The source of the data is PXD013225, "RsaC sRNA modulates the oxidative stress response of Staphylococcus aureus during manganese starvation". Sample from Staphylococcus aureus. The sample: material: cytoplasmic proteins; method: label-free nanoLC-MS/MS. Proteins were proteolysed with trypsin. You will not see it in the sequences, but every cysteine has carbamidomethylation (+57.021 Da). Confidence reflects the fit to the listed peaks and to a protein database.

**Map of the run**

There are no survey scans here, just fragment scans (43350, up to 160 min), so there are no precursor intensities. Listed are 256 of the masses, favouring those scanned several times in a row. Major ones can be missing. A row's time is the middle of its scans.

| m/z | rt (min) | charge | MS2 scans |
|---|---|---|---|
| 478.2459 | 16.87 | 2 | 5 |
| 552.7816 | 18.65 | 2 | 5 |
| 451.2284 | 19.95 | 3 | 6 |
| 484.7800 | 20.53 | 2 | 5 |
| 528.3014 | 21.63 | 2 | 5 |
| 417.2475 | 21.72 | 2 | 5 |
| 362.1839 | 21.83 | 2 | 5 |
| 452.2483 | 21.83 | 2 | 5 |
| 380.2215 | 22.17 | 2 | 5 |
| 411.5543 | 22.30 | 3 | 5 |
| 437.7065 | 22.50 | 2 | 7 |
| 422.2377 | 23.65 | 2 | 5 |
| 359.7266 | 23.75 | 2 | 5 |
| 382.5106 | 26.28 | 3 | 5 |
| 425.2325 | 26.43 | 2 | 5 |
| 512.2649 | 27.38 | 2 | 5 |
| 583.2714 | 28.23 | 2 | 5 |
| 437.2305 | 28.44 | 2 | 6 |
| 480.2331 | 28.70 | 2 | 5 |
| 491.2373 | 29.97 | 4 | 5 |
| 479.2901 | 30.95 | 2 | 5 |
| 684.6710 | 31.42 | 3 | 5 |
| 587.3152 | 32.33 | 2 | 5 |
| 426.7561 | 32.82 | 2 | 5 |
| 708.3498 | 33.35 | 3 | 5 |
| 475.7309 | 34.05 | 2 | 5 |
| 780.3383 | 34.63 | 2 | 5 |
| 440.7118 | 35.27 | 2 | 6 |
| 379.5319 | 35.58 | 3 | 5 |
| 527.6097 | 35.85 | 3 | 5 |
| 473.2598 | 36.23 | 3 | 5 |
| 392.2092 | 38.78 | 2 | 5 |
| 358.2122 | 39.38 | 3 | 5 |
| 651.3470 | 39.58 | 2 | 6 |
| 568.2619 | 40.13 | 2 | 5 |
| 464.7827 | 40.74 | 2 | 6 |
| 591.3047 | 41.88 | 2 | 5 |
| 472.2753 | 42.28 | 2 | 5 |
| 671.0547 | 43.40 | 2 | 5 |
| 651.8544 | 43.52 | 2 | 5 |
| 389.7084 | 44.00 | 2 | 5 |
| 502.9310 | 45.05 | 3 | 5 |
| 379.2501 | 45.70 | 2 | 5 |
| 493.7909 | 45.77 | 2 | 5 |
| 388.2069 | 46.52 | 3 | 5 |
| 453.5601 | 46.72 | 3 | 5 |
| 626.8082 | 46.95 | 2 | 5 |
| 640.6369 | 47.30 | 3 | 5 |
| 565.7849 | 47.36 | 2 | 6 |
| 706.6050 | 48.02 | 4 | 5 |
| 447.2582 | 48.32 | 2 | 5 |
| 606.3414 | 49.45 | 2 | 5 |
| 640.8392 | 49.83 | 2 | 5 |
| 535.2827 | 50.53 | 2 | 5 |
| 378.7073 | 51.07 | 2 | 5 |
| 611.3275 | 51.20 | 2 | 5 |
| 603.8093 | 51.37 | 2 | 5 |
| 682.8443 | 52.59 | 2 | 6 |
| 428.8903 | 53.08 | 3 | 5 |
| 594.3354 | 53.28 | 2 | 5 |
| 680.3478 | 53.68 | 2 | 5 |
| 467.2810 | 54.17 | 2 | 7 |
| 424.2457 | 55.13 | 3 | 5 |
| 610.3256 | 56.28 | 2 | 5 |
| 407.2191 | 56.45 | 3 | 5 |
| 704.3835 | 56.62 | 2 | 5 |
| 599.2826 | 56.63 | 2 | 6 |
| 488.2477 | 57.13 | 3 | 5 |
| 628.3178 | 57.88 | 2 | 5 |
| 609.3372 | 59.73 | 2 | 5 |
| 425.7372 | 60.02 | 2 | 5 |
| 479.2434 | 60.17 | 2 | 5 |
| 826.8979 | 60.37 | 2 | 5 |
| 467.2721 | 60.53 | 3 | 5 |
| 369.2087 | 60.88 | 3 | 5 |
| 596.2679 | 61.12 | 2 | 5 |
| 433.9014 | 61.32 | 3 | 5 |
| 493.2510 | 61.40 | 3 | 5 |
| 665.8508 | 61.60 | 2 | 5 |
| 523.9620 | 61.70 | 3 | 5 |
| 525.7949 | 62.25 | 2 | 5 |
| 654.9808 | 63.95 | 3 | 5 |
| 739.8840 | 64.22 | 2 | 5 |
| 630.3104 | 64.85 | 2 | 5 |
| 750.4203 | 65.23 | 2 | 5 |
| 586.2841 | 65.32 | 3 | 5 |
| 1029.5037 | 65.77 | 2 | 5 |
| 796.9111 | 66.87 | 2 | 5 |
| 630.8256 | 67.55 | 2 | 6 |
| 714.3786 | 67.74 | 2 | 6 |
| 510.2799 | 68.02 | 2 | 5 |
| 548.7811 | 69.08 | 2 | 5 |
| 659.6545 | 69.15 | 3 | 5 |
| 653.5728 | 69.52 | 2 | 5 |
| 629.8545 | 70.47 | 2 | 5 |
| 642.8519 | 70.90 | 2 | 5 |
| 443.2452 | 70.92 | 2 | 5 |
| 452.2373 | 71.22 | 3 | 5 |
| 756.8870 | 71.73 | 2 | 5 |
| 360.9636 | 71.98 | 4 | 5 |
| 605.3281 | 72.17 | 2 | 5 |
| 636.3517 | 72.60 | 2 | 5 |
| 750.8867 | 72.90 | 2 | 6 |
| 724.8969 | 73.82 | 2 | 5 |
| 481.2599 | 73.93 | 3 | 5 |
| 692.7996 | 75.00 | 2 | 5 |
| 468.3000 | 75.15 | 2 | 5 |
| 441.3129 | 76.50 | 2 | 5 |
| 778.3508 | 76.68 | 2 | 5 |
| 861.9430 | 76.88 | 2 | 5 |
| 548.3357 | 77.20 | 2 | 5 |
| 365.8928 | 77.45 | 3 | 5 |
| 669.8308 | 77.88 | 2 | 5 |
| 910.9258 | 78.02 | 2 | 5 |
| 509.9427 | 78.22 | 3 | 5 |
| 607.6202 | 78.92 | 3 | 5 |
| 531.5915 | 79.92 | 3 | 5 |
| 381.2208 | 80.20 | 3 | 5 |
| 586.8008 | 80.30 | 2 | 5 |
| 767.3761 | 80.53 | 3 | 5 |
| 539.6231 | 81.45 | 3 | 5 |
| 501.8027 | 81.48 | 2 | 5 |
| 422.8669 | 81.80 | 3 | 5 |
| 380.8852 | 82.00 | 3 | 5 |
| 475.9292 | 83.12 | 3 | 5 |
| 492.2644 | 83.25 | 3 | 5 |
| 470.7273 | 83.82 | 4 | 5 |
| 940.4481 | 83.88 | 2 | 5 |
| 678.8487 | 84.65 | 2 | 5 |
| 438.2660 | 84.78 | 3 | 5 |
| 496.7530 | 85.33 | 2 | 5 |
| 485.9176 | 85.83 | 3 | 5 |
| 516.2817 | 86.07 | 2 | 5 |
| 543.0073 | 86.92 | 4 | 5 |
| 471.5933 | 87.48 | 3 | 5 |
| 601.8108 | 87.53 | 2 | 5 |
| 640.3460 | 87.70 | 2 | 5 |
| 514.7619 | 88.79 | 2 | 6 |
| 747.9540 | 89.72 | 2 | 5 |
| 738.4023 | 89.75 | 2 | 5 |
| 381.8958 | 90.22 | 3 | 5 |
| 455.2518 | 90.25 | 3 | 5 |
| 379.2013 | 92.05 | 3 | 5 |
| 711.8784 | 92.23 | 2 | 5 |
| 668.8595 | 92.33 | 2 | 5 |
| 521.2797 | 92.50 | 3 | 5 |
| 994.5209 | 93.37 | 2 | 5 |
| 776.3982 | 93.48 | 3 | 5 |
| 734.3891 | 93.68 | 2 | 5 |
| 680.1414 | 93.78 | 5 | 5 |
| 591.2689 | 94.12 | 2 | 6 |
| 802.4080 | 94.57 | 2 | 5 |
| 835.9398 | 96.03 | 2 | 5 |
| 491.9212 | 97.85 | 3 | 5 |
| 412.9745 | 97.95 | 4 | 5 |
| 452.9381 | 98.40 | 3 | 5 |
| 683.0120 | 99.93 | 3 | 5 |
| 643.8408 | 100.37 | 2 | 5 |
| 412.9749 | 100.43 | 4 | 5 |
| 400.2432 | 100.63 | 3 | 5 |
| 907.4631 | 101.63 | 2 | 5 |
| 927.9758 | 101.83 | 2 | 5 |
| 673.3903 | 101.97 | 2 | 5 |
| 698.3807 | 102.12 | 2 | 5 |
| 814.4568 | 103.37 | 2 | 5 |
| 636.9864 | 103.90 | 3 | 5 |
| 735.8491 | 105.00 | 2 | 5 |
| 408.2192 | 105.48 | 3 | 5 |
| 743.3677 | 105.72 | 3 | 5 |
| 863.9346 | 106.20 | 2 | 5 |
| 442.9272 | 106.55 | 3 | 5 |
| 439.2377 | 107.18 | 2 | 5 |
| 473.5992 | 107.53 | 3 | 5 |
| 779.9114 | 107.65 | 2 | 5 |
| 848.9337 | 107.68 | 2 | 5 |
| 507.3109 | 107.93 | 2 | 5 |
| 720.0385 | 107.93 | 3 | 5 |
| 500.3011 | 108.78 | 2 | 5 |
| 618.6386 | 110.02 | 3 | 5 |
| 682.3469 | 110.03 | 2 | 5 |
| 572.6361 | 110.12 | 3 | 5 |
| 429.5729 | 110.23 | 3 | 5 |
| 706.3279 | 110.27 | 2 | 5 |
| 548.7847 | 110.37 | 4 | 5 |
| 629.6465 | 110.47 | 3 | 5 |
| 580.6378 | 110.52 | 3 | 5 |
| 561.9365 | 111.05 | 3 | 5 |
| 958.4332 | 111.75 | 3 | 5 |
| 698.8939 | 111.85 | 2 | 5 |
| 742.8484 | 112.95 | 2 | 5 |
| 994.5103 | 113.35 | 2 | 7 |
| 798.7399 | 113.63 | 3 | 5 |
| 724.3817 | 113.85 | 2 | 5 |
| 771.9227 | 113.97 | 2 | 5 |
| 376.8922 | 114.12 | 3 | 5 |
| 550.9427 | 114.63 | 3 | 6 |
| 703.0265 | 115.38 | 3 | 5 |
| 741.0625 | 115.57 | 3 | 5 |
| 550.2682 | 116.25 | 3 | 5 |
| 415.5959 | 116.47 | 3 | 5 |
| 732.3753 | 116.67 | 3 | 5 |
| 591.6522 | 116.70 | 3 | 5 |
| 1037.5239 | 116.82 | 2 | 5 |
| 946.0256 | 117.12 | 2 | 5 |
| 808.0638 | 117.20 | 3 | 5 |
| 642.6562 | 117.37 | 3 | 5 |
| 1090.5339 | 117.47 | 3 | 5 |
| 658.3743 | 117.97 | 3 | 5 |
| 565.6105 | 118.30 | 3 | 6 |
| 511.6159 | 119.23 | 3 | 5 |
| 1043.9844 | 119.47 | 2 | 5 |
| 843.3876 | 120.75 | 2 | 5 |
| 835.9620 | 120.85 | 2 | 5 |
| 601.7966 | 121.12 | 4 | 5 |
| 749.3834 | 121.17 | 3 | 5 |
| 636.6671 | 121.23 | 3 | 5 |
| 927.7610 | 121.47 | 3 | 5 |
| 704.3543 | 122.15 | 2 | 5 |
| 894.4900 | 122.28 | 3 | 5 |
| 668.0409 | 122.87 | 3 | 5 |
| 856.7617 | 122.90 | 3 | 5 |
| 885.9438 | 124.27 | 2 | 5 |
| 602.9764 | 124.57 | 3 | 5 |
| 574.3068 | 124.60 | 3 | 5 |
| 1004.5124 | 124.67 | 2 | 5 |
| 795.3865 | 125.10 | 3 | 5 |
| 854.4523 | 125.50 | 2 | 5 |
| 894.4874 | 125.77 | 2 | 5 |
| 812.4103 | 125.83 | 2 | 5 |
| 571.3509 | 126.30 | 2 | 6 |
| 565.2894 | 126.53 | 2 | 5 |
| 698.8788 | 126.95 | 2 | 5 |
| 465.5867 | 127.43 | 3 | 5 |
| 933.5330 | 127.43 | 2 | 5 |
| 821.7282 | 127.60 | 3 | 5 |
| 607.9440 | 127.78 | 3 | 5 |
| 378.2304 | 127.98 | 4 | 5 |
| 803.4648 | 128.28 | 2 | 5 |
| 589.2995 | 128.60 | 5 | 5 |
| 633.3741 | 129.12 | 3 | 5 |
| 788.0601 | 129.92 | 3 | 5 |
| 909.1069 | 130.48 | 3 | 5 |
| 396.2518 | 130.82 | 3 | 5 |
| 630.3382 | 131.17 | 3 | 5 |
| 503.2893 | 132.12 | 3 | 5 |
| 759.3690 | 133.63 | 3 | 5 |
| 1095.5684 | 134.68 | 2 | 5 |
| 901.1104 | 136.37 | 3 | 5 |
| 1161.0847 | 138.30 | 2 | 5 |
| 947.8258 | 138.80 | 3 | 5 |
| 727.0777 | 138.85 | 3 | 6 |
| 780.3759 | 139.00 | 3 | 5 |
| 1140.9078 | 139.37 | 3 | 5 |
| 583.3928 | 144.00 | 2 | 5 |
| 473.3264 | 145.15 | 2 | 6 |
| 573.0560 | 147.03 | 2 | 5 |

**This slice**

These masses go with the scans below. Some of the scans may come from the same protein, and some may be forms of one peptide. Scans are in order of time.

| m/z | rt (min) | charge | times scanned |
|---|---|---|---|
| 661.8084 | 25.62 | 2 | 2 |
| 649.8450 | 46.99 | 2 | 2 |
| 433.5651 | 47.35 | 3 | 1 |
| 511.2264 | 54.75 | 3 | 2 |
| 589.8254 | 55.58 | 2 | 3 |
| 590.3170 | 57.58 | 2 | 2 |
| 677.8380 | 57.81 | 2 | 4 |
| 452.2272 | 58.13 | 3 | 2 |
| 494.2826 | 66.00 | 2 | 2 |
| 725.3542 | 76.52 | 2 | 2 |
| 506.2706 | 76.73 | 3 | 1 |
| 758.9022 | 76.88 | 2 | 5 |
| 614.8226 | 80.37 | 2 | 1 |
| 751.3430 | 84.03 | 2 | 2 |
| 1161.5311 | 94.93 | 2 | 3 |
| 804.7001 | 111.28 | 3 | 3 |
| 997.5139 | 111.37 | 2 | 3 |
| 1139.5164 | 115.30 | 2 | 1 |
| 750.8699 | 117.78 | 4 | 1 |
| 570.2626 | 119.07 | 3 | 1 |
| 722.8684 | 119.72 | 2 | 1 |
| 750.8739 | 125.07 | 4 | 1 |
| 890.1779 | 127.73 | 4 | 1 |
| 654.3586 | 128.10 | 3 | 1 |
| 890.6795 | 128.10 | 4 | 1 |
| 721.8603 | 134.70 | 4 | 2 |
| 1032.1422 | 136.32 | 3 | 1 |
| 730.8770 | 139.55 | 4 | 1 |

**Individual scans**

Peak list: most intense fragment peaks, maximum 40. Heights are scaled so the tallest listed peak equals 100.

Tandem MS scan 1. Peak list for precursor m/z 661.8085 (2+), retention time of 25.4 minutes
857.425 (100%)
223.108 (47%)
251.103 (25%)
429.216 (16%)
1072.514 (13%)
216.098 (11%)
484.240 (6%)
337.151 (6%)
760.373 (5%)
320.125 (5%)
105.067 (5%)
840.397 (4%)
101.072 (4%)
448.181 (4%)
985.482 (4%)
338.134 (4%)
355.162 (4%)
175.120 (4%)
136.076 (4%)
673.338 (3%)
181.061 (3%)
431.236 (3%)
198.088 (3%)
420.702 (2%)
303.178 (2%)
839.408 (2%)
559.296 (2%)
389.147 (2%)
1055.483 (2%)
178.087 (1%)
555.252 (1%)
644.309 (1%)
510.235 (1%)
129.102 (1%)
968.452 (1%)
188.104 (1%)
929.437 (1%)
Interpreted peaks:
* 175.120 = y1+
* 303.178 = y2+
* 431.236 = y3+
* 559.296 = y4+
* 673.338 = y5+
* 760.373 = y6+
* 857.425 = y7+
* 429.216 = y7++
* 985.482 = y8+
* 1072.514 = y9+
* 251.103 = b2+
* 338.134 = b3+
* 839.408 = y7-H2O+
* 840.397 = y7-NH3+
* 420.702 = y7-NH3++
* 968.452 = y8-NH3+
* 484.240 = y8-H2O++
* 1055.483 = y9-NH3+
* 320.125 = b3-H2O+
* 448.181 = b4-H2O+
* 223.108 = a2+
* 188.104 = int(SQ-CO)
* 198.088 = int(SQ-H2O)
* 216.098 = int(SQ)
* 555.252 = int(PSNQQ)
* 101.072 = immonium Q
* 136.076 = immonium Y
Best hit: SYSQPSNQQQR, 99%

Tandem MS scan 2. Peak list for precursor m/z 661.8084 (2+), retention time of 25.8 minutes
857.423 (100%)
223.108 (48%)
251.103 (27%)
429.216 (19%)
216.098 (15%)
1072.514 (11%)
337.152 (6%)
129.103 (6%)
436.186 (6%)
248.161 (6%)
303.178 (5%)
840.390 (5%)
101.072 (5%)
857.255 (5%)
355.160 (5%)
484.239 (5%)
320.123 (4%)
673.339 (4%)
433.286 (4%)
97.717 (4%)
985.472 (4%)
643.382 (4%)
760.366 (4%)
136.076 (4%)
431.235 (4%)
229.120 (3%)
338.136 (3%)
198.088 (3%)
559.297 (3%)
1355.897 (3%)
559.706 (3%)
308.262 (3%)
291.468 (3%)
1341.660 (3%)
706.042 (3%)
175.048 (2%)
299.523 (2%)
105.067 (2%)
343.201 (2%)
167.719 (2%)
Same precursor as scan 1 and at about the same time. Recurring here: that scan's y3+, y4+, y5+, y6+, y7+, y7++, y8+ and y9+.
Interpreted peaks:
* 303.178 = y2+
* 431.235 = y3+
* 559.297 = y4+
* 673.339 = y5+
* 760.366 = y6+
* 857.423 = y7+
* 429.216 = y7++
* 985.472 = y8+
* 1072.514 = y9+
* 251.103 = b2+
* 338.136 = b3+
* 840.390 = y7-NH3+
* 484.239 = y8-H2O++
* 320.123 = b3-H2O+
* 223.108 = a2+
* 198.088 = int(SQ-H2O)
* 216.098 = int(SQ)
* 101.072 = immonium Q
* 136.076 = immonium Y
Best hit: SYSQPSNQQQR, 99%

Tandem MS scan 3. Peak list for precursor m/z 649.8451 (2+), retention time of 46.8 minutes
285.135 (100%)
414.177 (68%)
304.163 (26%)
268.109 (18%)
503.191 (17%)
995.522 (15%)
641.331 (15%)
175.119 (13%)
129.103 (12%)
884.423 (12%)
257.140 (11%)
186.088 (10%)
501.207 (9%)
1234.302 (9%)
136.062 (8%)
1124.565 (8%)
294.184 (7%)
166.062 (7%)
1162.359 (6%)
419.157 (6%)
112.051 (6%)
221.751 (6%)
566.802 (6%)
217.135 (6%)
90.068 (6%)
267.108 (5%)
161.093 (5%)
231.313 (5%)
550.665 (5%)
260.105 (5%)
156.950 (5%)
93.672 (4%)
Interpreted peaks:
* 175.119 = y1+
* 304.163 = y2+
* 186.088 = b2+
* 995.522 = b9+
* 1124.565 = b10+
* 884.423 = y7-NH3+
* 641.331 = precursor-NH3++
Best hit: ANLVNRTPEER, 90%

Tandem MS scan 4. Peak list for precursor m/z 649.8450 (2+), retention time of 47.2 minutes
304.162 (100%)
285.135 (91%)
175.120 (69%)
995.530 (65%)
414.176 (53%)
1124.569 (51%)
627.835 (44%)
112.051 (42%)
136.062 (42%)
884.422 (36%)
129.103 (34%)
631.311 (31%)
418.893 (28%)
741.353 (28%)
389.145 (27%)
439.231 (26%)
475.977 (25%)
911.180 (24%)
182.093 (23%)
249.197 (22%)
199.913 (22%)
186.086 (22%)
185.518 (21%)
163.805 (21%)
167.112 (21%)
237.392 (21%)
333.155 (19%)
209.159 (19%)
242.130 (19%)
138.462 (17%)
Same precursor as scan 3 and at about the same time. The peaks in common include that scan's b2+, b9+, b10+, y1+ and y2+.
Interpreted peaks:
* 175.120 = y1+
* 304.162 = y2+
* 631.311 = y5+
* 186.086 = b2+
* 995.530 = b9+
* 1124.569 = b10+
* 884.422 = y7-NH3+
Best hit: ANLVNRTPEER, 90%

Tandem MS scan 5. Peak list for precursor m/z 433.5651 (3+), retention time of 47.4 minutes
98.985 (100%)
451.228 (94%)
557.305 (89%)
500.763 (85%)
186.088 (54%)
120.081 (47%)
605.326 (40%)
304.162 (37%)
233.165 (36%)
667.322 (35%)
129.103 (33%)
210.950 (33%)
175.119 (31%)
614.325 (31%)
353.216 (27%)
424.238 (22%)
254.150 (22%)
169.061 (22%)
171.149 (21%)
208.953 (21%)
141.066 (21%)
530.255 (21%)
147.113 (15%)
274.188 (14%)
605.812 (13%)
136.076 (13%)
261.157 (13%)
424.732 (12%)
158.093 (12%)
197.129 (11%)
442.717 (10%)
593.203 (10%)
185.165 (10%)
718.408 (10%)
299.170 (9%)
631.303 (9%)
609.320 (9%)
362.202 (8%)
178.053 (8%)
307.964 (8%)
The same neutral mass as scan 4, at another charge and at about the same time. The peaks in common include that scan's b2+, y1+, y2+ and y5+.
Interpreted peaks:
* 175.119 = y1+
* 304.162 = y2+
* 530.255 = y4+
* 631.303 = y5+
* 451.228 = y7++
* 500.763 = y8++
* 557.305 = y9++
* 614.325 = y10++
* 186.088 = b2+
* 299.170 = b3+
* 442.717 = y7-NH3++
* 605.326 = y10-H2O++
* 605.812 = y10-NH3++
* 169.061 = b2-NH3+
* 158.093 = a2+
Best hit: ANLVNRTPEER, 99%

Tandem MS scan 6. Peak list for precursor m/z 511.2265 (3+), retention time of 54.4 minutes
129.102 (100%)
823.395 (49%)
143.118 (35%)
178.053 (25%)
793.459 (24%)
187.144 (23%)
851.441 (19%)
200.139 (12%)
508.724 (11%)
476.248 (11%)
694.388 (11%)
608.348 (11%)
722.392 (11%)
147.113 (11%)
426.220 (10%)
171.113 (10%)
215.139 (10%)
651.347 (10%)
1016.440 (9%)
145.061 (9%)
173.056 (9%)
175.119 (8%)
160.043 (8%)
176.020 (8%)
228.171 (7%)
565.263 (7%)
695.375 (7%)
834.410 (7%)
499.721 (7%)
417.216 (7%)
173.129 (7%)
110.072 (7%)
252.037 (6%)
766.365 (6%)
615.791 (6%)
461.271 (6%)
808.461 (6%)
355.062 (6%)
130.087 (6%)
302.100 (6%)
Interpreted peaks:
* 147.113 = y1+
* 1016.440 = y8+
* 508.724 = y8++
* 565.263 = y9++
* 615.791 = y10++
* 173.056 = b2+
* 302.100 = b3+
* 129.102 = y1-H2O+
* 130.087 = y1-NH3+
* 499.721 = y8-H2O++
* 145.061 = a2+
* 110.072 = immonium H
Best hit: DGETIEYDHTSHK, 90%

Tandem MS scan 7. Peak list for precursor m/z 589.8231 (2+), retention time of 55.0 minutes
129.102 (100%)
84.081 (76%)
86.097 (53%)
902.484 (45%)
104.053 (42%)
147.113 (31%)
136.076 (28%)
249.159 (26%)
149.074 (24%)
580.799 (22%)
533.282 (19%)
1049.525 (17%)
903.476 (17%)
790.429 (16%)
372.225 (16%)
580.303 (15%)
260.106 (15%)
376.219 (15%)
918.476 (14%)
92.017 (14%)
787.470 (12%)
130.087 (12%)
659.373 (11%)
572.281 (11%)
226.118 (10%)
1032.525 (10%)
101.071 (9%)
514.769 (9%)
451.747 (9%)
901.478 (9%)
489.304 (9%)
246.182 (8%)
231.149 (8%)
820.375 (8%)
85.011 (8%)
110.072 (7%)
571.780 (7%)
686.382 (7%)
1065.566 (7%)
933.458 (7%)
Interpreted peaks:
* 147.113 = y1+
* 246.182 = y2+
* 659.373 = y6+
* 787.470 = y7+
* 902.484 = y8+
* 451.747 = y8++
* 1065.566 = y9+
* 533.282 = y9++
* 820.375 = b7+
* 933.458 = b8+
* 1032.525 = b9+
* 129.102 = y1-H2O+
* 130.087 = y1-NH3+
* 249.159 = a2+
* 84.081 = immonium K-NH3
* 86.097 = immonium L/I
* 136.076 = immonium Y
Best hit: IYDKNGELVK, 99%

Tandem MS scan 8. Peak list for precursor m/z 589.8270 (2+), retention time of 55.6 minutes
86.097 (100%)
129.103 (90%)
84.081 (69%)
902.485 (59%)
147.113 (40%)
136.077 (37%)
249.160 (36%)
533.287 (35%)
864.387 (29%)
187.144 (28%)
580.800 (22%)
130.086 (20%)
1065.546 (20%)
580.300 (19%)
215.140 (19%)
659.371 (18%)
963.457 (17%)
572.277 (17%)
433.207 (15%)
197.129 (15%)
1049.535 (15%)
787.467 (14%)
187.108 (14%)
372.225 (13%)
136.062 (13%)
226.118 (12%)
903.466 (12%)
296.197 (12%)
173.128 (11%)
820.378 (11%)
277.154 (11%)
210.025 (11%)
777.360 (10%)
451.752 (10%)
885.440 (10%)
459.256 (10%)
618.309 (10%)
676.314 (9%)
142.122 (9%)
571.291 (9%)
The same precursor as scan 7. Recurring here: scan 7's b7+, y1+, y6+, y7+, y8+, y8++, y9+ and y9++.
Interpreted peaks:
* 147.113 = y1+
* 659.371 = y6+
* 787.467 = y7+
* 902.485 = y8+
* 451.752 = y8++
* 1065.546 = y9+
* 533.287 = y9++
* 277.154 = b2+
* 820.378 = b7+
* 129.103 = y1-H2O+
* 130.086 = y1-NH3+
* 249.160 = a2+
* 84.081 = immonium K-NH3
* 86.097 = immonium L/I
* 136.077 = immonium Y
Best hit: IYDKNGELVK, 99%

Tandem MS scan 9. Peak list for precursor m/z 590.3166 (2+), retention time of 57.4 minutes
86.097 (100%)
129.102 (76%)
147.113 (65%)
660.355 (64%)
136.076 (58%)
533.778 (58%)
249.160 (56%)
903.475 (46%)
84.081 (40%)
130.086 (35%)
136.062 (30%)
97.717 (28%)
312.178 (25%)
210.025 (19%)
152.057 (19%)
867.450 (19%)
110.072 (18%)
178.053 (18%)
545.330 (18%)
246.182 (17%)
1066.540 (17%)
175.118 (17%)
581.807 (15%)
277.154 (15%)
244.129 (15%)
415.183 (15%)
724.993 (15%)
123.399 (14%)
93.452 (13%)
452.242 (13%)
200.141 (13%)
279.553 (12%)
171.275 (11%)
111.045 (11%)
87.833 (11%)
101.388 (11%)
Compared with scan 8, this peptide measures about 0.98 Da heavier. Recurring here: scan 8's b2+ and y1+. Shifted by that mass, divided by the ion's charge: that scan's y6+ to 660.355, y8+ to 903.475, y8++ to 452.242, y9+ to 1066.540, y9++ to 533.778.
Interpreted peaks:
* 147.113 = y1+
* 246.182 = y2+
* 545.330 = y5+
* 660.355 = y6+
* 903.475 = y8+
* 452.242 = y8++
* 1066.540 = y9+
* 533.778 = y9++
* 277.154 = b2+
* 129.102 = y1-H2O+
* 130.086 = y1-NH3+
* 249.160 = a2+
* 581.807 = precursor-NH3++
* 244.129 = int(DK)
* 415.183 = int(N[Deamidated]GEL)
* 84.081 = immonium K-NH3
* 86.097 = immonium L/I
* 136.076 = immonium Y
Best hit: IYDKN[Deamidated]GELVK, 98%

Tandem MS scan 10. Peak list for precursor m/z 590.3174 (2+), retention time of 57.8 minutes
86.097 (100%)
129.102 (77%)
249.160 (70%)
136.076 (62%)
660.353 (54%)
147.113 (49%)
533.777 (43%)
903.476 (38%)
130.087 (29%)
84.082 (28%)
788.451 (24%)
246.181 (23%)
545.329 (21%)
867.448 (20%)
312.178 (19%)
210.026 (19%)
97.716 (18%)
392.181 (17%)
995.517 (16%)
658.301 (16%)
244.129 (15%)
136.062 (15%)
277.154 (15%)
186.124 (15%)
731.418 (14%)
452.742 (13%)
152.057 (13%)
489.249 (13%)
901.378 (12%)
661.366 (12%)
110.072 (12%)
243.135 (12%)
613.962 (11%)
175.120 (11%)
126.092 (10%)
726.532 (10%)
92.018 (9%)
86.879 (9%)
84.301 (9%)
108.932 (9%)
The same precursor as scan 9 and at about the same time. The peaks in common include that scan's b2+, y1+, y2+, y5+, y6+, y8+ and y9++.
Interpreted peaks:
* 147.113 = y1+
* 246.181 = y2+
* 545.329 = y5+
* 660.353 = y6+
* 788.451 = y7+
* 903.476 = y8+
* 533.777 = y9++
* 277.154 = b2+
* 392.181 = b3+
* 129.102 = y1-H2O+
* 130.087 = y1-NH3+
* 249.160 = a2+
* 243.135 = int(EL)
* 244.129 = int(DK)
* 84.082 = immonium K-NH3
* 86.097 = immonium L/I
* 136.076 = immonium Y
Best hit: IYDKN[Deamidated]GELVK, 99%

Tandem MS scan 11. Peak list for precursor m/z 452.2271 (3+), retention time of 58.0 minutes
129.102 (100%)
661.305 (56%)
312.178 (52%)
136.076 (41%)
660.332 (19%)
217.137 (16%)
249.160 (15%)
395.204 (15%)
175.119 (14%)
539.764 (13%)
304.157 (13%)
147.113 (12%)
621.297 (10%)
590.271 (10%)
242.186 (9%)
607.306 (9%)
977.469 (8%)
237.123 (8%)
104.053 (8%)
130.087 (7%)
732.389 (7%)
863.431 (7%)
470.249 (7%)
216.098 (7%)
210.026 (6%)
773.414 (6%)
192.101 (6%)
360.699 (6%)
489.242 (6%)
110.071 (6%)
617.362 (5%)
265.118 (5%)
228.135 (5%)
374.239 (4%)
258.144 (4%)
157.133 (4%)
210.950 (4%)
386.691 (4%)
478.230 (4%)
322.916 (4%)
Interpreted peaks:
* 147.113 = y1+
* 374.239 = y3+
* 617.362 = y5+
* 732.389 = y6+
* 863.431 = y7+
* 977.469 = y8+
* 489.242 = y8++
* 539.764 = y9++
* 621.297 = y10++
* 129.102 = y1-H2O+
* 130.087 = y1-NH3+
* 258.144 = y2-NH3+
* 249.160 = a2+
* 104.053 = immonium M
* 136.076 = immonium Y
Best hit: IYTNMDKDVQK, 99%

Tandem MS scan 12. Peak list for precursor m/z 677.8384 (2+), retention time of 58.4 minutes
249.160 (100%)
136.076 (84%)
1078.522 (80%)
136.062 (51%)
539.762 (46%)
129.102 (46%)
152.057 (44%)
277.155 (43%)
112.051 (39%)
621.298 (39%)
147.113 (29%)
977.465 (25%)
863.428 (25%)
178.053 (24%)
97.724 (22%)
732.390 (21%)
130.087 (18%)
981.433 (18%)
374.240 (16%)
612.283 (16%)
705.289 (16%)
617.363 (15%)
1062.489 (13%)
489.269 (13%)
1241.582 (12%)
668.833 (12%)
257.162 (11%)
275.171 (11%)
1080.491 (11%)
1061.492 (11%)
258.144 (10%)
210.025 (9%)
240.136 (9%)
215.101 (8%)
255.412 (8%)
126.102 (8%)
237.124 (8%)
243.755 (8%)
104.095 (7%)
The same neutral mass as scan 11, in a different charge state and at about the same time. The peaks in common include that scan's y1+, y3+, y5+, y6+, y7+, y8+, y9++ and y10++.
Interpreted peaks:
* 147.113 = y1+
* 275.171 = y2+
* 374.240 = y3+
* 489.269 = y4+
* 617.363 = y5+
* 732.390 = y6+
* 863.428 = y7+
* 977.465 = y8+
* 1078.522 = y9+
* 539.762 = y9++
* 1241.582 = y10+
* 621.298 = y10++
* 277.155 = b2+
* 981.433 = b8+
* 1080.491 = b9+
* 129.102 = y1-H2O+
* 130.087 = y1-NH3+
* 257.162 = y2-H2O+
* 258.144 = y2-NH3+
* 1061.492 = y9-NH3+
* 612.283 = y10-H2O++
* 1062.489 = b9-H2O+
* 249.160 = a2+
* 668.833 = precursor-H2O++
* 215.101 = int(DV)
* 136.076 = immonium Y
Best hit: IYTNMDKDVQK, 99%

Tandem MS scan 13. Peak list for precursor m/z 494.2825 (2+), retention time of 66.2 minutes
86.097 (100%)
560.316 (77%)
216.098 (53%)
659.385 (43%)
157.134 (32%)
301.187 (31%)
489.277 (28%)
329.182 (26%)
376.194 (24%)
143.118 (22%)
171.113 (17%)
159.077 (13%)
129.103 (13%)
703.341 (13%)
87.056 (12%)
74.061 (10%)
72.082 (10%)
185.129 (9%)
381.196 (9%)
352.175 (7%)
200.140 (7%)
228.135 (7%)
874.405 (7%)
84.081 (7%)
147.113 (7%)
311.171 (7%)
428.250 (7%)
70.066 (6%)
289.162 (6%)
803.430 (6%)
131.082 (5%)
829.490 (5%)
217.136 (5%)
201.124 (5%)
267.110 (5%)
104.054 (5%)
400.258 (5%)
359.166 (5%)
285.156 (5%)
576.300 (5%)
Interpreted peaks:
* 289.162 = y3+
* 376.194 = y4+
* 489.277 = y5+
* 560.316 = y6+
* 659.385 = y7+
* 829.490 = y9+
* 159.077 = b2+
* 216.098 = b3+
* 329.182 = b4+
* 428.250 = b5+
* 359.166 = y4-NH3+
* 311.171 = b4-H2O+
* 74.061 = a1+
* 131.082 = a2+
* 301.187 = a4+
* 400.258 = a5+
* 143.118 = int(GL-CO)
* 157.134 = int(AI-CO)
* 171.113 = int(GL)
* 185.129 = int(AI)
* 201.124 = int(IS)
* 228.135 = int(GGL)
* 72.082 = immonium V
* 86.097 = immonium L/I
Best hit: TGGLVAISGGR, 99%

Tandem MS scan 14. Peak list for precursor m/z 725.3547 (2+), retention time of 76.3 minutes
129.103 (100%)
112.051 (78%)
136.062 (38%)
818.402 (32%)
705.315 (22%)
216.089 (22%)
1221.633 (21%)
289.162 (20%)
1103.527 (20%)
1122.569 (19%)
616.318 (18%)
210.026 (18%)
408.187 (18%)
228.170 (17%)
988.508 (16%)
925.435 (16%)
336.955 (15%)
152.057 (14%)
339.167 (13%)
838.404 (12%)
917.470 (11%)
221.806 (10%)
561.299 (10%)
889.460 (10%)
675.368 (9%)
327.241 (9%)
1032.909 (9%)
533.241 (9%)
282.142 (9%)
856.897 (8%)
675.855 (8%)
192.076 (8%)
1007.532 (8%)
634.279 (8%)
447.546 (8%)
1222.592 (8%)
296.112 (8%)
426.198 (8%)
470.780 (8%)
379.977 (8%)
Interpreted peaks:
* 289.162 = y2+
* 634.279 = y5+
* 705.315 = y6+
* 818.402 = y7+
* 988.508 = y9+
* 1103.527 = y10+
* 616.318 = y11++
* 533.241 = b5+
* 917.470 = b9+
Best hit: SMKDAVLATEDNR, 99%

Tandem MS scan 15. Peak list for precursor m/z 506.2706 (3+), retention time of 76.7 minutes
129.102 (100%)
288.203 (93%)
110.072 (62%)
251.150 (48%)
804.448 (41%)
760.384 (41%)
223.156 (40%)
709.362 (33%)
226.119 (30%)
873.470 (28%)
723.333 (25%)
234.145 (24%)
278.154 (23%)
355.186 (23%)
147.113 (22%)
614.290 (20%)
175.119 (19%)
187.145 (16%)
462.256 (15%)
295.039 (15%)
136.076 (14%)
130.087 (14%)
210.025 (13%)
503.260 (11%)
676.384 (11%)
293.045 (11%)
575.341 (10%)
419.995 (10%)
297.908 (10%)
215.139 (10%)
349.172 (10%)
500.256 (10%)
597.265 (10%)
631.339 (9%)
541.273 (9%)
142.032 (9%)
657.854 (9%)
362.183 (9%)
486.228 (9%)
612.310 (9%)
Interpreted peaks:
* 147.113 = y1+
* 234.145 = y2+
* 349.172 = y3+
* 462.256 = y4+
* 575.341 = y5+
* 676.384 = y6+
* 804.448 = y8+
* 486.228 = b4+
* 614.290 = b5+
* 129.102 = y1-H2O+
* 130.087 = y1-NH3+
* 226.119 = b2-NH3+
* 597.265 = b5-NH3+
Best hit: NKDQQVGATILDSK, 99%

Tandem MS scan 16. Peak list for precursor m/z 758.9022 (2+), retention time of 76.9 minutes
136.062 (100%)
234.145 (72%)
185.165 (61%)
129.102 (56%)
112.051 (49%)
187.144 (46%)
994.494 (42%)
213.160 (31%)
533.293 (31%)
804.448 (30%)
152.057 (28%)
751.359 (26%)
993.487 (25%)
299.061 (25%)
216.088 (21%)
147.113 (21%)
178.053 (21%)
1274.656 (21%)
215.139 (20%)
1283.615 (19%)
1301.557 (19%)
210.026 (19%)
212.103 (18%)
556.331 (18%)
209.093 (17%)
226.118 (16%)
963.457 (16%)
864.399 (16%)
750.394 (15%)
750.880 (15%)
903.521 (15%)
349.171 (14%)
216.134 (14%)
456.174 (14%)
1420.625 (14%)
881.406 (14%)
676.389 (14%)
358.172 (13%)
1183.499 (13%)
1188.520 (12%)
Same neutral mass as scan 15, in a different charge state and at about the same time. Recurring here: that scan's y1+, y2+, y3+, y6+ and y8+.
Interpreted peaks:
* 147.113 = y1+
* 234.145 = y2+
* 349.171 = y3+
* 676.389 = y6+
* 804.448 = y8+
* 903.521 = y9+
* 1274.656 = y12+
* 358.172 = b3+
* 129.102 = y1-H2O+
* 216.134 = y2-H2O+
* 226.118 = b2-NH3+
* 750.394 = precursor-NH3++
Best hit: NKDQQVGATILDSK, 99%

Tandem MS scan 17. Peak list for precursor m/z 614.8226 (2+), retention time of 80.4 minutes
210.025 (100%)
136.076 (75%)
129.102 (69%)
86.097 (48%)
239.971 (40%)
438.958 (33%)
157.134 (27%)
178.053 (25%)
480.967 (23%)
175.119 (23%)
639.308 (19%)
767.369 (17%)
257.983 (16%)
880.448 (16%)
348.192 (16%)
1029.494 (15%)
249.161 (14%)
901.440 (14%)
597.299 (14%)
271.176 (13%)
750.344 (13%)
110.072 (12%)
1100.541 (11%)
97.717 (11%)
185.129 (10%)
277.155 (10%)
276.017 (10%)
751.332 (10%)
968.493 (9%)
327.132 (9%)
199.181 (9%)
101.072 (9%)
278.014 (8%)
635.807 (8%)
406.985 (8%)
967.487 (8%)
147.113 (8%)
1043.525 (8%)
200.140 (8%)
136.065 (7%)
Interpreted peaks:
* 147.113 = y1+
* 639.308 = y6+
* 767.369 = y7+
* 880.448 = y8+
* 1043.525 = y9+
* 185.129 = b2+
* 348.192 = b3+
* 129.102 = y1-H2O+
* 200.140 = y2-H2O+
* 750.344 = y7-NH3+
* 157.134 = a2+
* 86.097 = immonium L/I
* 101.072 = immonium Q
* 136.076 = immonium Y
Best hit: ALYLQGYNSAK via the M+1 peak, 85%; alternatively another sequence or form, 15%

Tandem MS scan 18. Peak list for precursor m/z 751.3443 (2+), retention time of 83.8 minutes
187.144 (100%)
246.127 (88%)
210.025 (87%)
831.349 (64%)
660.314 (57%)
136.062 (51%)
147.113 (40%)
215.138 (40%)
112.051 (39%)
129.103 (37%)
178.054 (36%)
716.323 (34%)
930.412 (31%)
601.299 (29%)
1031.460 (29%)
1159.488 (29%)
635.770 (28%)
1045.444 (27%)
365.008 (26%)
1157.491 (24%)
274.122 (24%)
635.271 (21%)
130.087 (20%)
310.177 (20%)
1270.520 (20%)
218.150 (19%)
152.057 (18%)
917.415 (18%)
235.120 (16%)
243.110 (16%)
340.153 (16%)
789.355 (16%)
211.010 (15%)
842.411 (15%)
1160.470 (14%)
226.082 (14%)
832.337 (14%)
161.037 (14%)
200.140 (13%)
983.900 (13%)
Interpreted peaks:
* 147.113 = y1+
* 310.177 = y2+
* 601.299 = y5+
* 716.323 = y6+
* 831.349 = y7+
* 930.412 = y8+
* 1159.488 = y10+
* 215.138 = b2+
* 1045.444 = b10+
* 129.103 = y1-H2O+
* 130.087 = y1-NH3+
* 1270.520 = y11-NH3+
* 635.271 = y11-H2O++
* 635.770 = y11-NH3++
* 187.144 = a2+
* 243.110 = int(QN)
Best hit: TLQNDVDN[Deamidated]GSFYK, 99%

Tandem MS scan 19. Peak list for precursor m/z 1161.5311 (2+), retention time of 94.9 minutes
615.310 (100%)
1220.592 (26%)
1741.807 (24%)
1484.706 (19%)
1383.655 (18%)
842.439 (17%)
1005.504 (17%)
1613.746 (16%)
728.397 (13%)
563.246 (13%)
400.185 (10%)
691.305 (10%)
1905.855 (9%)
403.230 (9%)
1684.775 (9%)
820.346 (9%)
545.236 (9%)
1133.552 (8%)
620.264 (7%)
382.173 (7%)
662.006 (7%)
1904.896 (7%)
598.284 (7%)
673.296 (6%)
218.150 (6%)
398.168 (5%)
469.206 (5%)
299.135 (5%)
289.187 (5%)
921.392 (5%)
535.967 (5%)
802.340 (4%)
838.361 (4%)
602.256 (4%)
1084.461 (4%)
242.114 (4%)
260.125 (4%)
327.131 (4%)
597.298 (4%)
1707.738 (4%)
Interpreted peaks:
* 218.150 = y2+
* 289.187 = y3+
* 403.230 = y4+
* 615.310 = y6+
* 728.397 = y7+
* 842.439 = y8+
* 1005.504 = y9+
* 1133.552 = y10+
* 1220.592 = y11+
* 1383.655 = y12+
* 1484.706 = y13+
* 1613.746 = y14+
* 1684.775 = y15+
* 1741.807 = y16+
* 260.125 = b3+
* 838.361 = b9+
* 1707.738 = b16+
* 597.298 = y6-H2O+
* 598.284 = y6-NH3+
* 242.114 = b3-H2O+
* 299.135 = b4-H2O+
* 400.185 = b5-H2O+
* 563.246 = b6-H2O+
* 620.264 = b7-H2O+
* 691.305 = b8-H2O+
* 820.346 = b9-H2O+
* 921.392 = b10-H2O+
* 1084.461 = b11-H2O+
* 327.131 = int(PDN)
* 398.168 = int(PDNA)
* 469.206 = int(PDNAA)
Best hit: TGTGTYGAETYSQYNLPDNAAK, 99%

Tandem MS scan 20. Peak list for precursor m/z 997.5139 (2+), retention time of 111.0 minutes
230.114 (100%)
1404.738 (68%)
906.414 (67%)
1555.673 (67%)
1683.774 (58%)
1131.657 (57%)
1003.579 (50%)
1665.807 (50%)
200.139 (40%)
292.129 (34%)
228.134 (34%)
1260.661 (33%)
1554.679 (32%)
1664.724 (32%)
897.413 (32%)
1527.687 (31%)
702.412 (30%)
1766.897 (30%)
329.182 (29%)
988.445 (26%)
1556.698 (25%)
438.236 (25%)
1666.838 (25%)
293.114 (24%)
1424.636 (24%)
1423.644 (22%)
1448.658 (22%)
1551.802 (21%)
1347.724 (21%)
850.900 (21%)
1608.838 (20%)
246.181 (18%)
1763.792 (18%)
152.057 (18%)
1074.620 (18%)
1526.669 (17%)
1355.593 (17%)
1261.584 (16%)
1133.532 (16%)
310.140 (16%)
Interpreted peaks:
* 246.181 = y2+
* 702.412 = y6+
* 1003.579 = y9+
* 1074.620 = y10+
* 1260.661 = y12+
* 1347.724 = y13+
* 1404.738 = y14+
* 1551.802 = y15+
* 1608.838 = y16+
* 1766.897 = y18+
* 228.134 = b2+
* 329.182 = b3+
* 200.139 = a2+
* 292.129 = int(FGS)
Best hit: NLTGGFGSEGASTLTQQVVK, 99%

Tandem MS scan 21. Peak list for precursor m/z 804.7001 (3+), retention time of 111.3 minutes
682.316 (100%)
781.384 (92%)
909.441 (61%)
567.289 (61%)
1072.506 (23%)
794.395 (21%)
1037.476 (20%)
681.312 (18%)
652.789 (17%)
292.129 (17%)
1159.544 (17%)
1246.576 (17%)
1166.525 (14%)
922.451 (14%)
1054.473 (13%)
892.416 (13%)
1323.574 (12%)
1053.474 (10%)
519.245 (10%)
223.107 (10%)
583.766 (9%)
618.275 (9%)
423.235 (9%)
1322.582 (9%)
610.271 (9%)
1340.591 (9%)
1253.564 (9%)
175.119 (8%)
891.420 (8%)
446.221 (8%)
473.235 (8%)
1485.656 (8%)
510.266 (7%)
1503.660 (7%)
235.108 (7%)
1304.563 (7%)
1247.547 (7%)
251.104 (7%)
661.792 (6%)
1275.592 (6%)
Interpreted peaks:
* 175.119 = y1+
* 423.235 = y3+
* 510.266 = y4+
* 567.289 = y5+
* 682.316 = y6+
* 781.384 = y7+
* 909.441 = y8+
* 1072.506 = y9+
* 1159.544 = y10+
* 1246.576 = y11+
* 610.271 = b5+
* 681.312 = b6+
* 794.395 = b7+
* 922.451 = b8+
* 1037.476 = b9+
* 519.245 = b9++
* 1166.525 = b10+
* 583.766 = b10++
* 1253.564 = b11+
* 1340.591 = b12+
* 1503.660 = b13+
* 891.420 = y8-H2O+
* 892.416 = y8-NH3+
* 446.221 = y8-H2O++
* 618.275 = b11-H2O++
* 1322.582 = b12-H2O+
* 1323.574 = b12-NH3+
* 661.792 = b12-H2O++
* 1485.656 = b13-H2O+
* 223.107 = int(SY-CO)
* 251.104 = int(SY)
* 292.129 = int(YQ)
Best hit: WATNHAIQDESSYQVDGSTFR, 99%

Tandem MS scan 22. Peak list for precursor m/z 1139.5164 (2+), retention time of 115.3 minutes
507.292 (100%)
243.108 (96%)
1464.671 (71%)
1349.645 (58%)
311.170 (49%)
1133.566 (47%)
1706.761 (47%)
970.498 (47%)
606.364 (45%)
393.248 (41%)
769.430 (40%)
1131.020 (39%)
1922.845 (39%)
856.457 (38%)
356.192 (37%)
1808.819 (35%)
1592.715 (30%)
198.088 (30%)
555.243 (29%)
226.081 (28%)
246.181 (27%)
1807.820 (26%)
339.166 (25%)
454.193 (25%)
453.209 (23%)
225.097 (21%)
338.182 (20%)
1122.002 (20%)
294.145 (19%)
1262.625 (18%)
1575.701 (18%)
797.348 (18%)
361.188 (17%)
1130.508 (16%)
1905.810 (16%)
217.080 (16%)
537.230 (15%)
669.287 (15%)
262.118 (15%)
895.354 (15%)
Interpreted peaks:
* 246.181 = y2+
* 393.248 = y3+
* 507.292 = y4+
* 606.364 = y5+
* 769.430 = y6+
* 856.457 = y7+
* 970.498 = y8+
* 1133.566 = y9+
* 1262.625 = y10+
* 1349.645 = y11+
* 1464.671 = y12+
* 1592.715 = y13+
* 1706.761 = y14+
* 1807.820 = y15+
* 1922.845 = y16+
* 243.108 = b2+
* 356.192 = b3+
* 1575.701 = y13-NH3+
* 1905.810 = y16-NH3+
* 225.097 = b2-H2O+
* 226.081 = b2-NH3+
* 338.182 = b3-H2O+
* 339.166 = b3-NH3+
* 453.209 = b4-H2O+
* 454.193 = b4-NH3+
* 555.243 = b5-NH3+
* 669.287 = b6-NH3+
* 797.348 = b7-NH3+
* 1130.508 = precursor-H2O++
* 1131.020 = precursor-NH3++
* 217.080 = int(DT)
* 262.118 = int(NF)
* 361.188 = int(VNF)
* 1808.819 = y15+ isotope
Best hit: QNIDTNQDSEYNSYVNFVK, 99%

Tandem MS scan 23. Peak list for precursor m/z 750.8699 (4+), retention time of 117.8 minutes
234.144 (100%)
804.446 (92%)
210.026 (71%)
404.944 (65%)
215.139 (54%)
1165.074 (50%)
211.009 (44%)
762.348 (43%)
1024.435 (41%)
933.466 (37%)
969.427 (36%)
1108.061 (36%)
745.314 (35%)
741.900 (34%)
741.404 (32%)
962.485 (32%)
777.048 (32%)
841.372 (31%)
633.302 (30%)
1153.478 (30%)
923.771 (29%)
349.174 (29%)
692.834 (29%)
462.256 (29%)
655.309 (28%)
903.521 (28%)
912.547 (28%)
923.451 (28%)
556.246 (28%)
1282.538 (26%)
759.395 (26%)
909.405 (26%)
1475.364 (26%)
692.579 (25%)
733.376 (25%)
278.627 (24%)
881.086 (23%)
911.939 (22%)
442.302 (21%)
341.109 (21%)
Interpreted peaks:
* 234.144 = y2+
* 349.174 = y3+
* 462.256 = y4+
* 804.446 = y8+
* 903.521 = y9+
* 1165.074 = y21++
* 777.048 = y21+++
* 215.139 = b2+
Best hit: TLQNDVDN[Deamidated]GSFYKNKDQQVGATILDSK via the M+1 peak, 35%; alternatively TLQNDVDNGSFYKN[Deamidated]KDQQVGATILDSK via the M+1 peak, 30%; alternatively TLQNDVDNGSFYKNKDQQ[Deamidated]VGATILDSK via the M+1 peak, 10%; alternatively TLQNDVDNGSFYKNKDQ[Deamidated]QVGATILDSK via the M+1 peak, 10%; alternatively another sequence or form, 15%

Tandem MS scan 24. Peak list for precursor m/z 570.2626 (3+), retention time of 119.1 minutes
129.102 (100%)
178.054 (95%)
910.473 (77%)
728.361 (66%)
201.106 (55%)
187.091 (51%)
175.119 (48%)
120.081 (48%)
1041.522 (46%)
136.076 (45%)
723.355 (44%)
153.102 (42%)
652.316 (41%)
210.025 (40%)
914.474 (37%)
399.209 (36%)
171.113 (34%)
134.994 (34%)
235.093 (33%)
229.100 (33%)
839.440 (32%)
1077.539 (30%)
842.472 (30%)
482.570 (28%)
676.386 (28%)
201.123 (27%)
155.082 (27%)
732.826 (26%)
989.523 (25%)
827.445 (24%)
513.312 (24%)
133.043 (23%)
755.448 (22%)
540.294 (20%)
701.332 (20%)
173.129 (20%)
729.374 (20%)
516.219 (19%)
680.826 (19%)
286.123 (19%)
Interpreted peaks: nothing assigned
Best hit: no reliable match

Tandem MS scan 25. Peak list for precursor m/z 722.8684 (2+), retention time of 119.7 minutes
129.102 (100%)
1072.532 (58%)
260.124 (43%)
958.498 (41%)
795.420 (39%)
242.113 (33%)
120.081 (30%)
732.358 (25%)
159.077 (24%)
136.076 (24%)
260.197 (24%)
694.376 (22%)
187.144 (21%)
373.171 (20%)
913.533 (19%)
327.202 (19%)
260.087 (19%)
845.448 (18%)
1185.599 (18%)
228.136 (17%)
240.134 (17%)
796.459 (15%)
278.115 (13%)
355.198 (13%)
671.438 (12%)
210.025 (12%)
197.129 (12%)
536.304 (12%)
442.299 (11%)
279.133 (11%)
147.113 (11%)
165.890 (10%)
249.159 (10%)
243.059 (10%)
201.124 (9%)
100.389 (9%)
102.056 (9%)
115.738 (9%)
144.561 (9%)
Interpreted peaks:
* 260.197 = y2+
* 536.304 = y4+
* 694.376 = y6+
* 795.420 = y7+
* 958.498 = y8+
* 1072.532 = y9+
* 1185.599 = y10+
* 159.077 = b2+
* 260.124 = b3+
* 242.113 = b3-H2O+
* 355.198 = b4-H2O+
* 228.136 = int(IN)
* 278.115 = int(NY)
* 102.056 = immonium E
* 120.081 = immonium F
* 136.076 = immonium Y
Best hit: TGTINYTSAFEKI, 99%

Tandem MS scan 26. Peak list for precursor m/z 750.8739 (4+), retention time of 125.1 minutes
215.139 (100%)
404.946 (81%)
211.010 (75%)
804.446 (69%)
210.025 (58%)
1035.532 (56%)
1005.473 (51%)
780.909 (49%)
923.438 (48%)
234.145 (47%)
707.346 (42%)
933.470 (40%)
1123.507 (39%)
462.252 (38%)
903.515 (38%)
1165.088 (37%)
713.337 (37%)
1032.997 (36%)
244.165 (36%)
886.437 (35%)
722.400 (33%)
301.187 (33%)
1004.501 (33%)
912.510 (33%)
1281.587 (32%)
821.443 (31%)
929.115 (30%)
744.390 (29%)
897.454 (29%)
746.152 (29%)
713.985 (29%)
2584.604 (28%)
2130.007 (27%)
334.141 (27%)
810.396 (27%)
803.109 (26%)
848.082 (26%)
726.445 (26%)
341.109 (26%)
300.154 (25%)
Interpreted peaks:
* 234.145 = y2+
* 462.252 = y4+
* 804.446 = y8+
* 903.515 = y9+
* 886.437 = y24+++
* 929.115 = y25+++
* 215.139 = b2+
Best hit: TLQNDVDN[Deamidated]GSFYKNKDQQVGATILDSK via the M+1 peak, 50%; alternatively TLQNDVDNGSFYKNKDQQVGATILDSK via the M+2 peak, 10%; alternatively TLQN[Deamidated]DVDNGSFYKNKDQQVGATILDSK via the M+1 peak, 10%; alternatively TLQNDVDNGSFYKN[Deamidated]KDQQVGATILDSK via the M+1 peak, 10%; alternatively another sequence or form, 20%
Either deamidation, or the instrument picked a heavier isotope.

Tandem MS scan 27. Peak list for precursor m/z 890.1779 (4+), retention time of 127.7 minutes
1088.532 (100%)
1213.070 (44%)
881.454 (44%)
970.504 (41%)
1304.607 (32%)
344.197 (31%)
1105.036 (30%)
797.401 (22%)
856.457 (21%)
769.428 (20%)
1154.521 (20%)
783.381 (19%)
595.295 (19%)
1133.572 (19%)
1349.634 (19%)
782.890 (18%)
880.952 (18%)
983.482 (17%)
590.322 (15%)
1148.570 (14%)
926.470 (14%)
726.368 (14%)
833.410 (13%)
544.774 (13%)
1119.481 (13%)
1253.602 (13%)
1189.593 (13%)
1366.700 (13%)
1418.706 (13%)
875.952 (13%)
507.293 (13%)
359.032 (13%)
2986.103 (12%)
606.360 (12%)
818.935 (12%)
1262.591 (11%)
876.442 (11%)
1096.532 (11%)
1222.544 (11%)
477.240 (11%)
Compared with scan 22, the neutral mass is about 1279.66 Da heavier. The peaks in common include scan 22's y4+, y5+, y7+, y8+, y9+ and y11+.
Interpreted peaks:
* 507.293 = y4+
* 606.360 = y5+
* 856.457 = y7+
* 970.504 = y8+
* 1133.572 = y9+
* 1262.591 = y10+
* 1349.634 = y11+
* 769.428 = b7+
* 875.952 = b15++
* 926.470 = b16++
* 983.482 = b17++
* 1105.036 = b19++
* 1148.570 = b20++
* 1213.070 = b21++
* 477.240 = y8-NH3++
* 1096.532 = b19-NH3++
Best hit: ANLVNRTPEERQNIDTNQDSEYNSYVNFVK, 90%

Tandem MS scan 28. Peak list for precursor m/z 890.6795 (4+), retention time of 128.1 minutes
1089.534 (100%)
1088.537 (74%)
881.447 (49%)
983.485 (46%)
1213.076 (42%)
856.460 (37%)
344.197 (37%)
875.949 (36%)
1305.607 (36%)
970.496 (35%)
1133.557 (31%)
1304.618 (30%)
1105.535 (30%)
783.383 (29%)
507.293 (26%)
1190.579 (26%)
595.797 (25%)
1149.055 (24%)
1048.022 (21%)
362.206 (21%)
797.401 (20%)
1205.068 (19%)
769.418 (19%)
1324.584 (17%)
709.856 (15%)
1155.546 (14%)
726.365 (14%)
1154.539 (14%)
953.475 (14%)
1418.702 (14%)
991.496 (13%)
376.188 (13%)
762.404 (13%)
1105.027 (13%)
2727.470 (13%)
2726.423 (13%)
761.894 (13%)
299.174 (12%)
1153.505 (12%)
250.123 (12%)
Interpreted peaks:
* 507.293 = y4+
* 856.460 = y7+
* 970.496 = y8+
* 1133.557 = y9+
* 299.174 = b3+
* 769.418 = b7+
* 761.894 = b13++
* 875.949 = b15++
* 983.485 = b17++
* 1105.027 = b19++
* 1213.076 = b21++
* 953.475 = y8-NH3+
* 1105.535 = b19++ isotope
Best hit: ANLVNRTPEERQNIDTNQDSEYNSYVNFVK via the M+2 peak, 90%

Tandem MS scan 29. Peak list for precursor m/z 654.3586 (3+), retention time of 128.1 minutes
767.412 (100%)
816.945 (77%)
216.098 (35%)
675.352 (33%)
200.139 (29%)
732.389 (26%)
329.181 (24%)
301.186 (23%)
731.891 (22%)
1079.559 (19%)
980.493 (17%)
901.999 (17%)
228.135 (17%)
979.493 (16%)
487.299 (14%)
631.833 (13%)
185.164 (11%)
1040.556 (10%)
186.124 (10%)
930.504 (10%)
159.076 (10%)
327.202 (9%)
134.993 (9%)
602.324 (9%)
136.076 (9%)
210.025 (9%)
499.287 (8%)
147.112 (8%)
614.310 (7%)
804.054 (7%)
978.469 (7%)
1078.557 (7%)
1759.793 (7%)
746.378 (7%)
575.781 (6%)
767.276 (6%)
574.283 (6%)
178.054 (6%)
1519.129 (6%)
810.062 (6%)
Against scan 13, this peptide measures about 973.50 Da heavier. The peaks in common include that scan's b2+, b3+ and b4+.
Interpreted peaks:
* 487.299 = y4+
* 602.324 = y5+
* 631.833 = y11++
* 675.352 = y12++
* 731.891 = y13++
* 767.412 = y14++
* 816.945 = y15++
* 901.999 = y17++
* 930.504 = y18++
* 159.076 = b2+
* 216.098 = b3+
* 329.181 = b4+
* 499.287 = b6+
* 301.186 = a4+
* 228.135 = int(GGL)
* 327.202 = int(GGLV)
* 732.389 = y13++ isotope
Best hit: TGGLVAISGGRDFKDVVNR, 99%

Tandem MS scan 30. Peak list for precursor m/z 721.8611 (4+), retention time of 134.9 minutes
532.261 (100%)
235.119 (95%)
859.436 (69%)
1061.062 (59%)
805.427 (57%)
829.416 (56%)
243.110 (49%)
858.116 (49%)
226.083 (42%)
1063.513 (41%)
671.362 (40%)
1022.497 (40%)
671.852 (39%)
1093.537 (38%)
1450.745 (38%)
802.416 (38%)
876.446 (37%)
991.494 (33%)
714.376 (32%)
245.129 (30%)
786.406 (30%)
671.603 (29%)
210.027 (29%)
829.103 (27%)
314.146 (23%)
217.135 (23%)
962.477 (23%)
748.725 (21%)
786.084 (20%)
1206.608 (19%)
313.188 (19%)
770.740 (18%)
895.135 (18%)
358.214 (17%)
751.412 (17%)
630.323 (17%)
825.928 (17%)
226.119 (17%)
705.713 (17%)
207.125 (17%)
Interpreted peaks:
* 802.416 = y7+
* 859.436 = y8+
* 1022.497 = y9+
* 1093.537 = y10+
* 1206.608 = y11+
* 1450.745 = y13+
* 1061.062 = y20++
* 243.110 = b2+
* 314.146 = b3+
* 226.083 = b2-NH3+
* 226.119 = int(GPA)
* 358.214 = int(PFL)
Best hit: NQATDPHPTGSSLKPFLAYGPAIENMK, 90%

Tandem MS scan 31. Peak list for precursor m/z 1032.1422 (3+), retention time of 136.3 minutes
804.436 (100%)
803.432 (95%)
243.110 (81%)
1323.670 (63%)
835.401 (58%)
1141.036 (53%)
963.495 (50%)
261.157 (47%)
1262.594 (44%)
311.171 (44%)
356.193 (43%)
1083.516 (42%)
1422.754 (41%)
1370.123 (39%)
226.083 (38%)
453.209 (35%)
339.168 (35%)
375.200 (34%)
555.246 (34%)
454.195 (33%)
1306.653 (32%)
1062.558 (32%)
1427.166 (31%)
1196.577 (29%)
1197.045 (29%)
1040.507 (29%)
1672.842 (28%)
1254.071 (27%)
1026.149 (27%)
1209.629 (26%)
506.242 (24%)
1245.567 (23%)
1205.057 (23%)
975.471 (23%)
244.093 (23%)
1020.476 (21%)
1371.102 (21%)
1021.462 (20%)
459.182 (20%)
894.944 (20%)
Against scan 22, the neutral mass is about 816.39 Da heavier. Shared peaks include that scan's b2+ and b3+. Shifted by that mass: scan 22's y2+ to 1062.558 (y9+ here), y3+ to 1209.629 (y10+ here), y4+ to 1323.670 (y11+ here), y5+ to 1422.754 (y12+ here), y7+ to 1672.842 (y14+ here).
Interpreted peaks:
* 261.157 = y2+
* 375.200 = y3+
* 506.242 = y4+
* 835.401 = y7+
* 963.495 = y8+
* 1062.558 = y9+
* 1209.629 = y10+
* 1323.670 = y11+
* 1422.754 = y12+
* 1672.842 = y14+
* 975.471 = y16++
* 1083.516 = y18++
* 1141.036 = y19++
* 1205.057 = y20++
* 1370.123 = y23++
* 243.110 = b2+
* 356.193 = b3+
* 1306.653 = y11-NH3+
* 226.083 = b2-NH3+
* 339.168 = b3-NH3+
* 453.209 = b4-H2O+
* 454.195 = b4-NH3+
* 555.246 = b5-NH3+
* 1026.149 = precursor-H2O+++
* 244.093 = int(QD)
* 459.182 = int(DTNQ)
Best hit: QNIDTNQDSEYNSYVNFVKSELMNNK, 99%

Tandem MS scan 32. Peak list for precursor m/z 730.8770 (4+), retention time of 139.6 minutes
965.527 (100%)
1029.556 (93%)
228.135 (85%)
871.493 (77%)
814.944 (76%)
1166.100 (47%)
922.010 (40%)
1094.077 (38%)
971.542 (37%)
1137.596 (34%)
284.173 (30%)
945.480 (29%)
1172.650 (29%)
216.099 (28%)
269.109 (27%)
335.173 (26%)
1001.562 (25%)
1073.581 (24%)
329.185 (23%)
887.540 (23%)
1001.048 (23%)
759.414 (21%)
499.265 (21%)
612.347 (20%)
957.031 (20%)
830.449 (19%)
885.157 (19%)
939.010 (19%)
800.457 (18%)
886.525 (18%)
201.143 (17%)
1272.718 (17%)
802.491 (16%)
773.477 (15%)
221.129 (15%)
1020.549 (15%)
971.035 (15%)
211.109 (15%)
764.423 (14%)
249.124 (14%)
Relative to scan 20, this peptide measures about 926.47 Da heavier. Recurring here: that scan's b2+ and b3+. Shifted by that mass: scan 20's y2+ to 1172.650 (y10+ here).
Interpreted peaks:
* 284.173 = y2+
* 499.265 = y4+
* 612.347 = y5+
* 759.414 = y6+
* 830.449 = y7+
* 945.480 = y8+
* 1073.581 = y9+
* 1172.650 = y10+
* 764.423 = y13++
* 814.944 = y14++
* 871.493 = y15++
* 922.010 = y16++
* 965.527 = y17++
* 1001.048 = y18++
* 1029.556 = y19++
* 1094.077 = y20++
* 1137.596 = y21++
* 1166.100 = y22++
* 228.135 = b2+
* 329.185 = b3+
* 1020.549 = y19-H2O++
* 211.109 = b2-NH3+
* 216.099 = int(SQ)
Best hit: NLTGGFGSEGASTLTQQVVKDAFLSQHK, 99%

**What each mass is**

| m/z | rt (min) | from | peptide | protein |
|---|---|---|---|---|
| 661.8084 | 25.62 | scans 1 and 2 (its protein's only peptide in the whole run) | SYSQPSNQQQR | YwdI family protein (A0A8G2M854) (rests on one peptide) |
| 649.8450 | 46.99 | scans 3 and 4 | ANLVNRTPEER | pbp2 |
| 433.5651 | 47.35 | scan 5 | ANLVNRTPEER | pbp2 |
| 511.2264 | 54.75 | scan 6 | DGETIEYDHTSHK | pbp2 |
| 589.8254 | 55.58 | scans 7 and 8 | IYDKNGELVK | pbp2 |
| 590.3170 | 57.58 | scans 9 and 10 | IYDKN[Deamidated]GELVK | pbp2 |
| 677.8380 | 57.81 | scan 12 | IYTNMDKDVQK | pbp2 |
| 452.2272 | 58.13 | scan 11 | IYTNMDKDVQK | pbp2 |
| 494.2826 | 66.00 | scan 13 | TGGLVAISGGR | pbp2 |
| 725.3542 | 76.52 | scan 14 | SMKDAVLATEDNR | pbp2 |
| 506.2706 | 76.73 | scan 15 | NKDQQVGATILDSK | pbp2 |
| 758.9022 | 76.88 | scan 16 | NKDQQVGATILDSK | pbp2 |
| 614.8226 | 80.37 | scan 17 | ALYLQGYNSAK via the M+1 peak | Similar to outer membrane protein (A0A0H3JQ49) |
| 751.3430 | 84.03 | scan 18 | TLQNDVDN[Deamidated]GSFYK | pbp2 |
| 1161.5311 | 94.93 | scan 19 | TGTGTYGAETYSQYNLPDNAAK | pbp2 |
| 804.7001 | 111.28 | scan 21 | WATNHAIQDESSYQVDGSTFR | pbp2 |
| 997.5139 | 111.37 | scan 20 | NLTGGFGSEGASTLTQQVVK | pbp2 |
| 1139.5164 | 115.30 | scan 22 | QNIDTNQDSEYNSYVNFVK | pbp2 |
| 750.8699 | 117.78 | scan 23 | TLQNDVDN[Deamidated]GSFYKNKDQQVGATILDSK via the M+1 peak (uncertain) | pbp2 |
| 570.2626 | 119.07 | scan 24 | unknown | - |
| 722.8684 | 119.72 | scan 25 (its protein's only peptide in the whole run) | TGTINYTSAFEKI | Acetyltransferase (A0A224AVG3) (rests on one peptide) |
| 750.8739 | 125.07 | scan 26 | TLQNDVDN[Deamidated]GSFYKNKDQQVGATILDSK via the M+1 peak (uncertain) | pbp2, if the peptide is right |
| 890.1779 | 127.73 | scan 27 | ANLVNRTPEERQNIDTNQDSEYNSYVNFVK | pbp2 |
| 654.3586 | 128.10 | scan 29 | TGGLVAISGGRDFKDVVNR | pbp2 |
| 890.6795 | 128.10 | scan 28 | ANLVNRTPEERQNIDTNQDSEYNSYVNFVK via the M+2 peak | pbp2 |
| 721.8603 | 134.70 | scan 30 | NQATDPHPTGSSLKPFLAYGPAIENMK | pbp2 |
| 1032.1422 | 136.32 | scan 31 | QNIDTNQDSEYNSYVNFVKSELMNNK | pbp2 |
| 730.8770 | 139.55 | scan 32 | NLTGGFGSEGASTLTQQVVKDAFLSQHK | pbp2 |

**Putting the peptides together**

- Scans 3, 4, 5, 6, 7, 8, 9, 10, 11, 12, 13, 14, 15, 16, 18, 19, 20, 21, 22, 23, 27, 28, 29, 30, 31 and 32: 18 peptides of Penicillin binding protein 2 (pbp2, A0A6F8Z5L1). These scans cover residues 77-86, 105-117, 153-180, 295-331, 348-452, 551-563 and 601-622 of its 744 residues. Scan 26 may belong here too.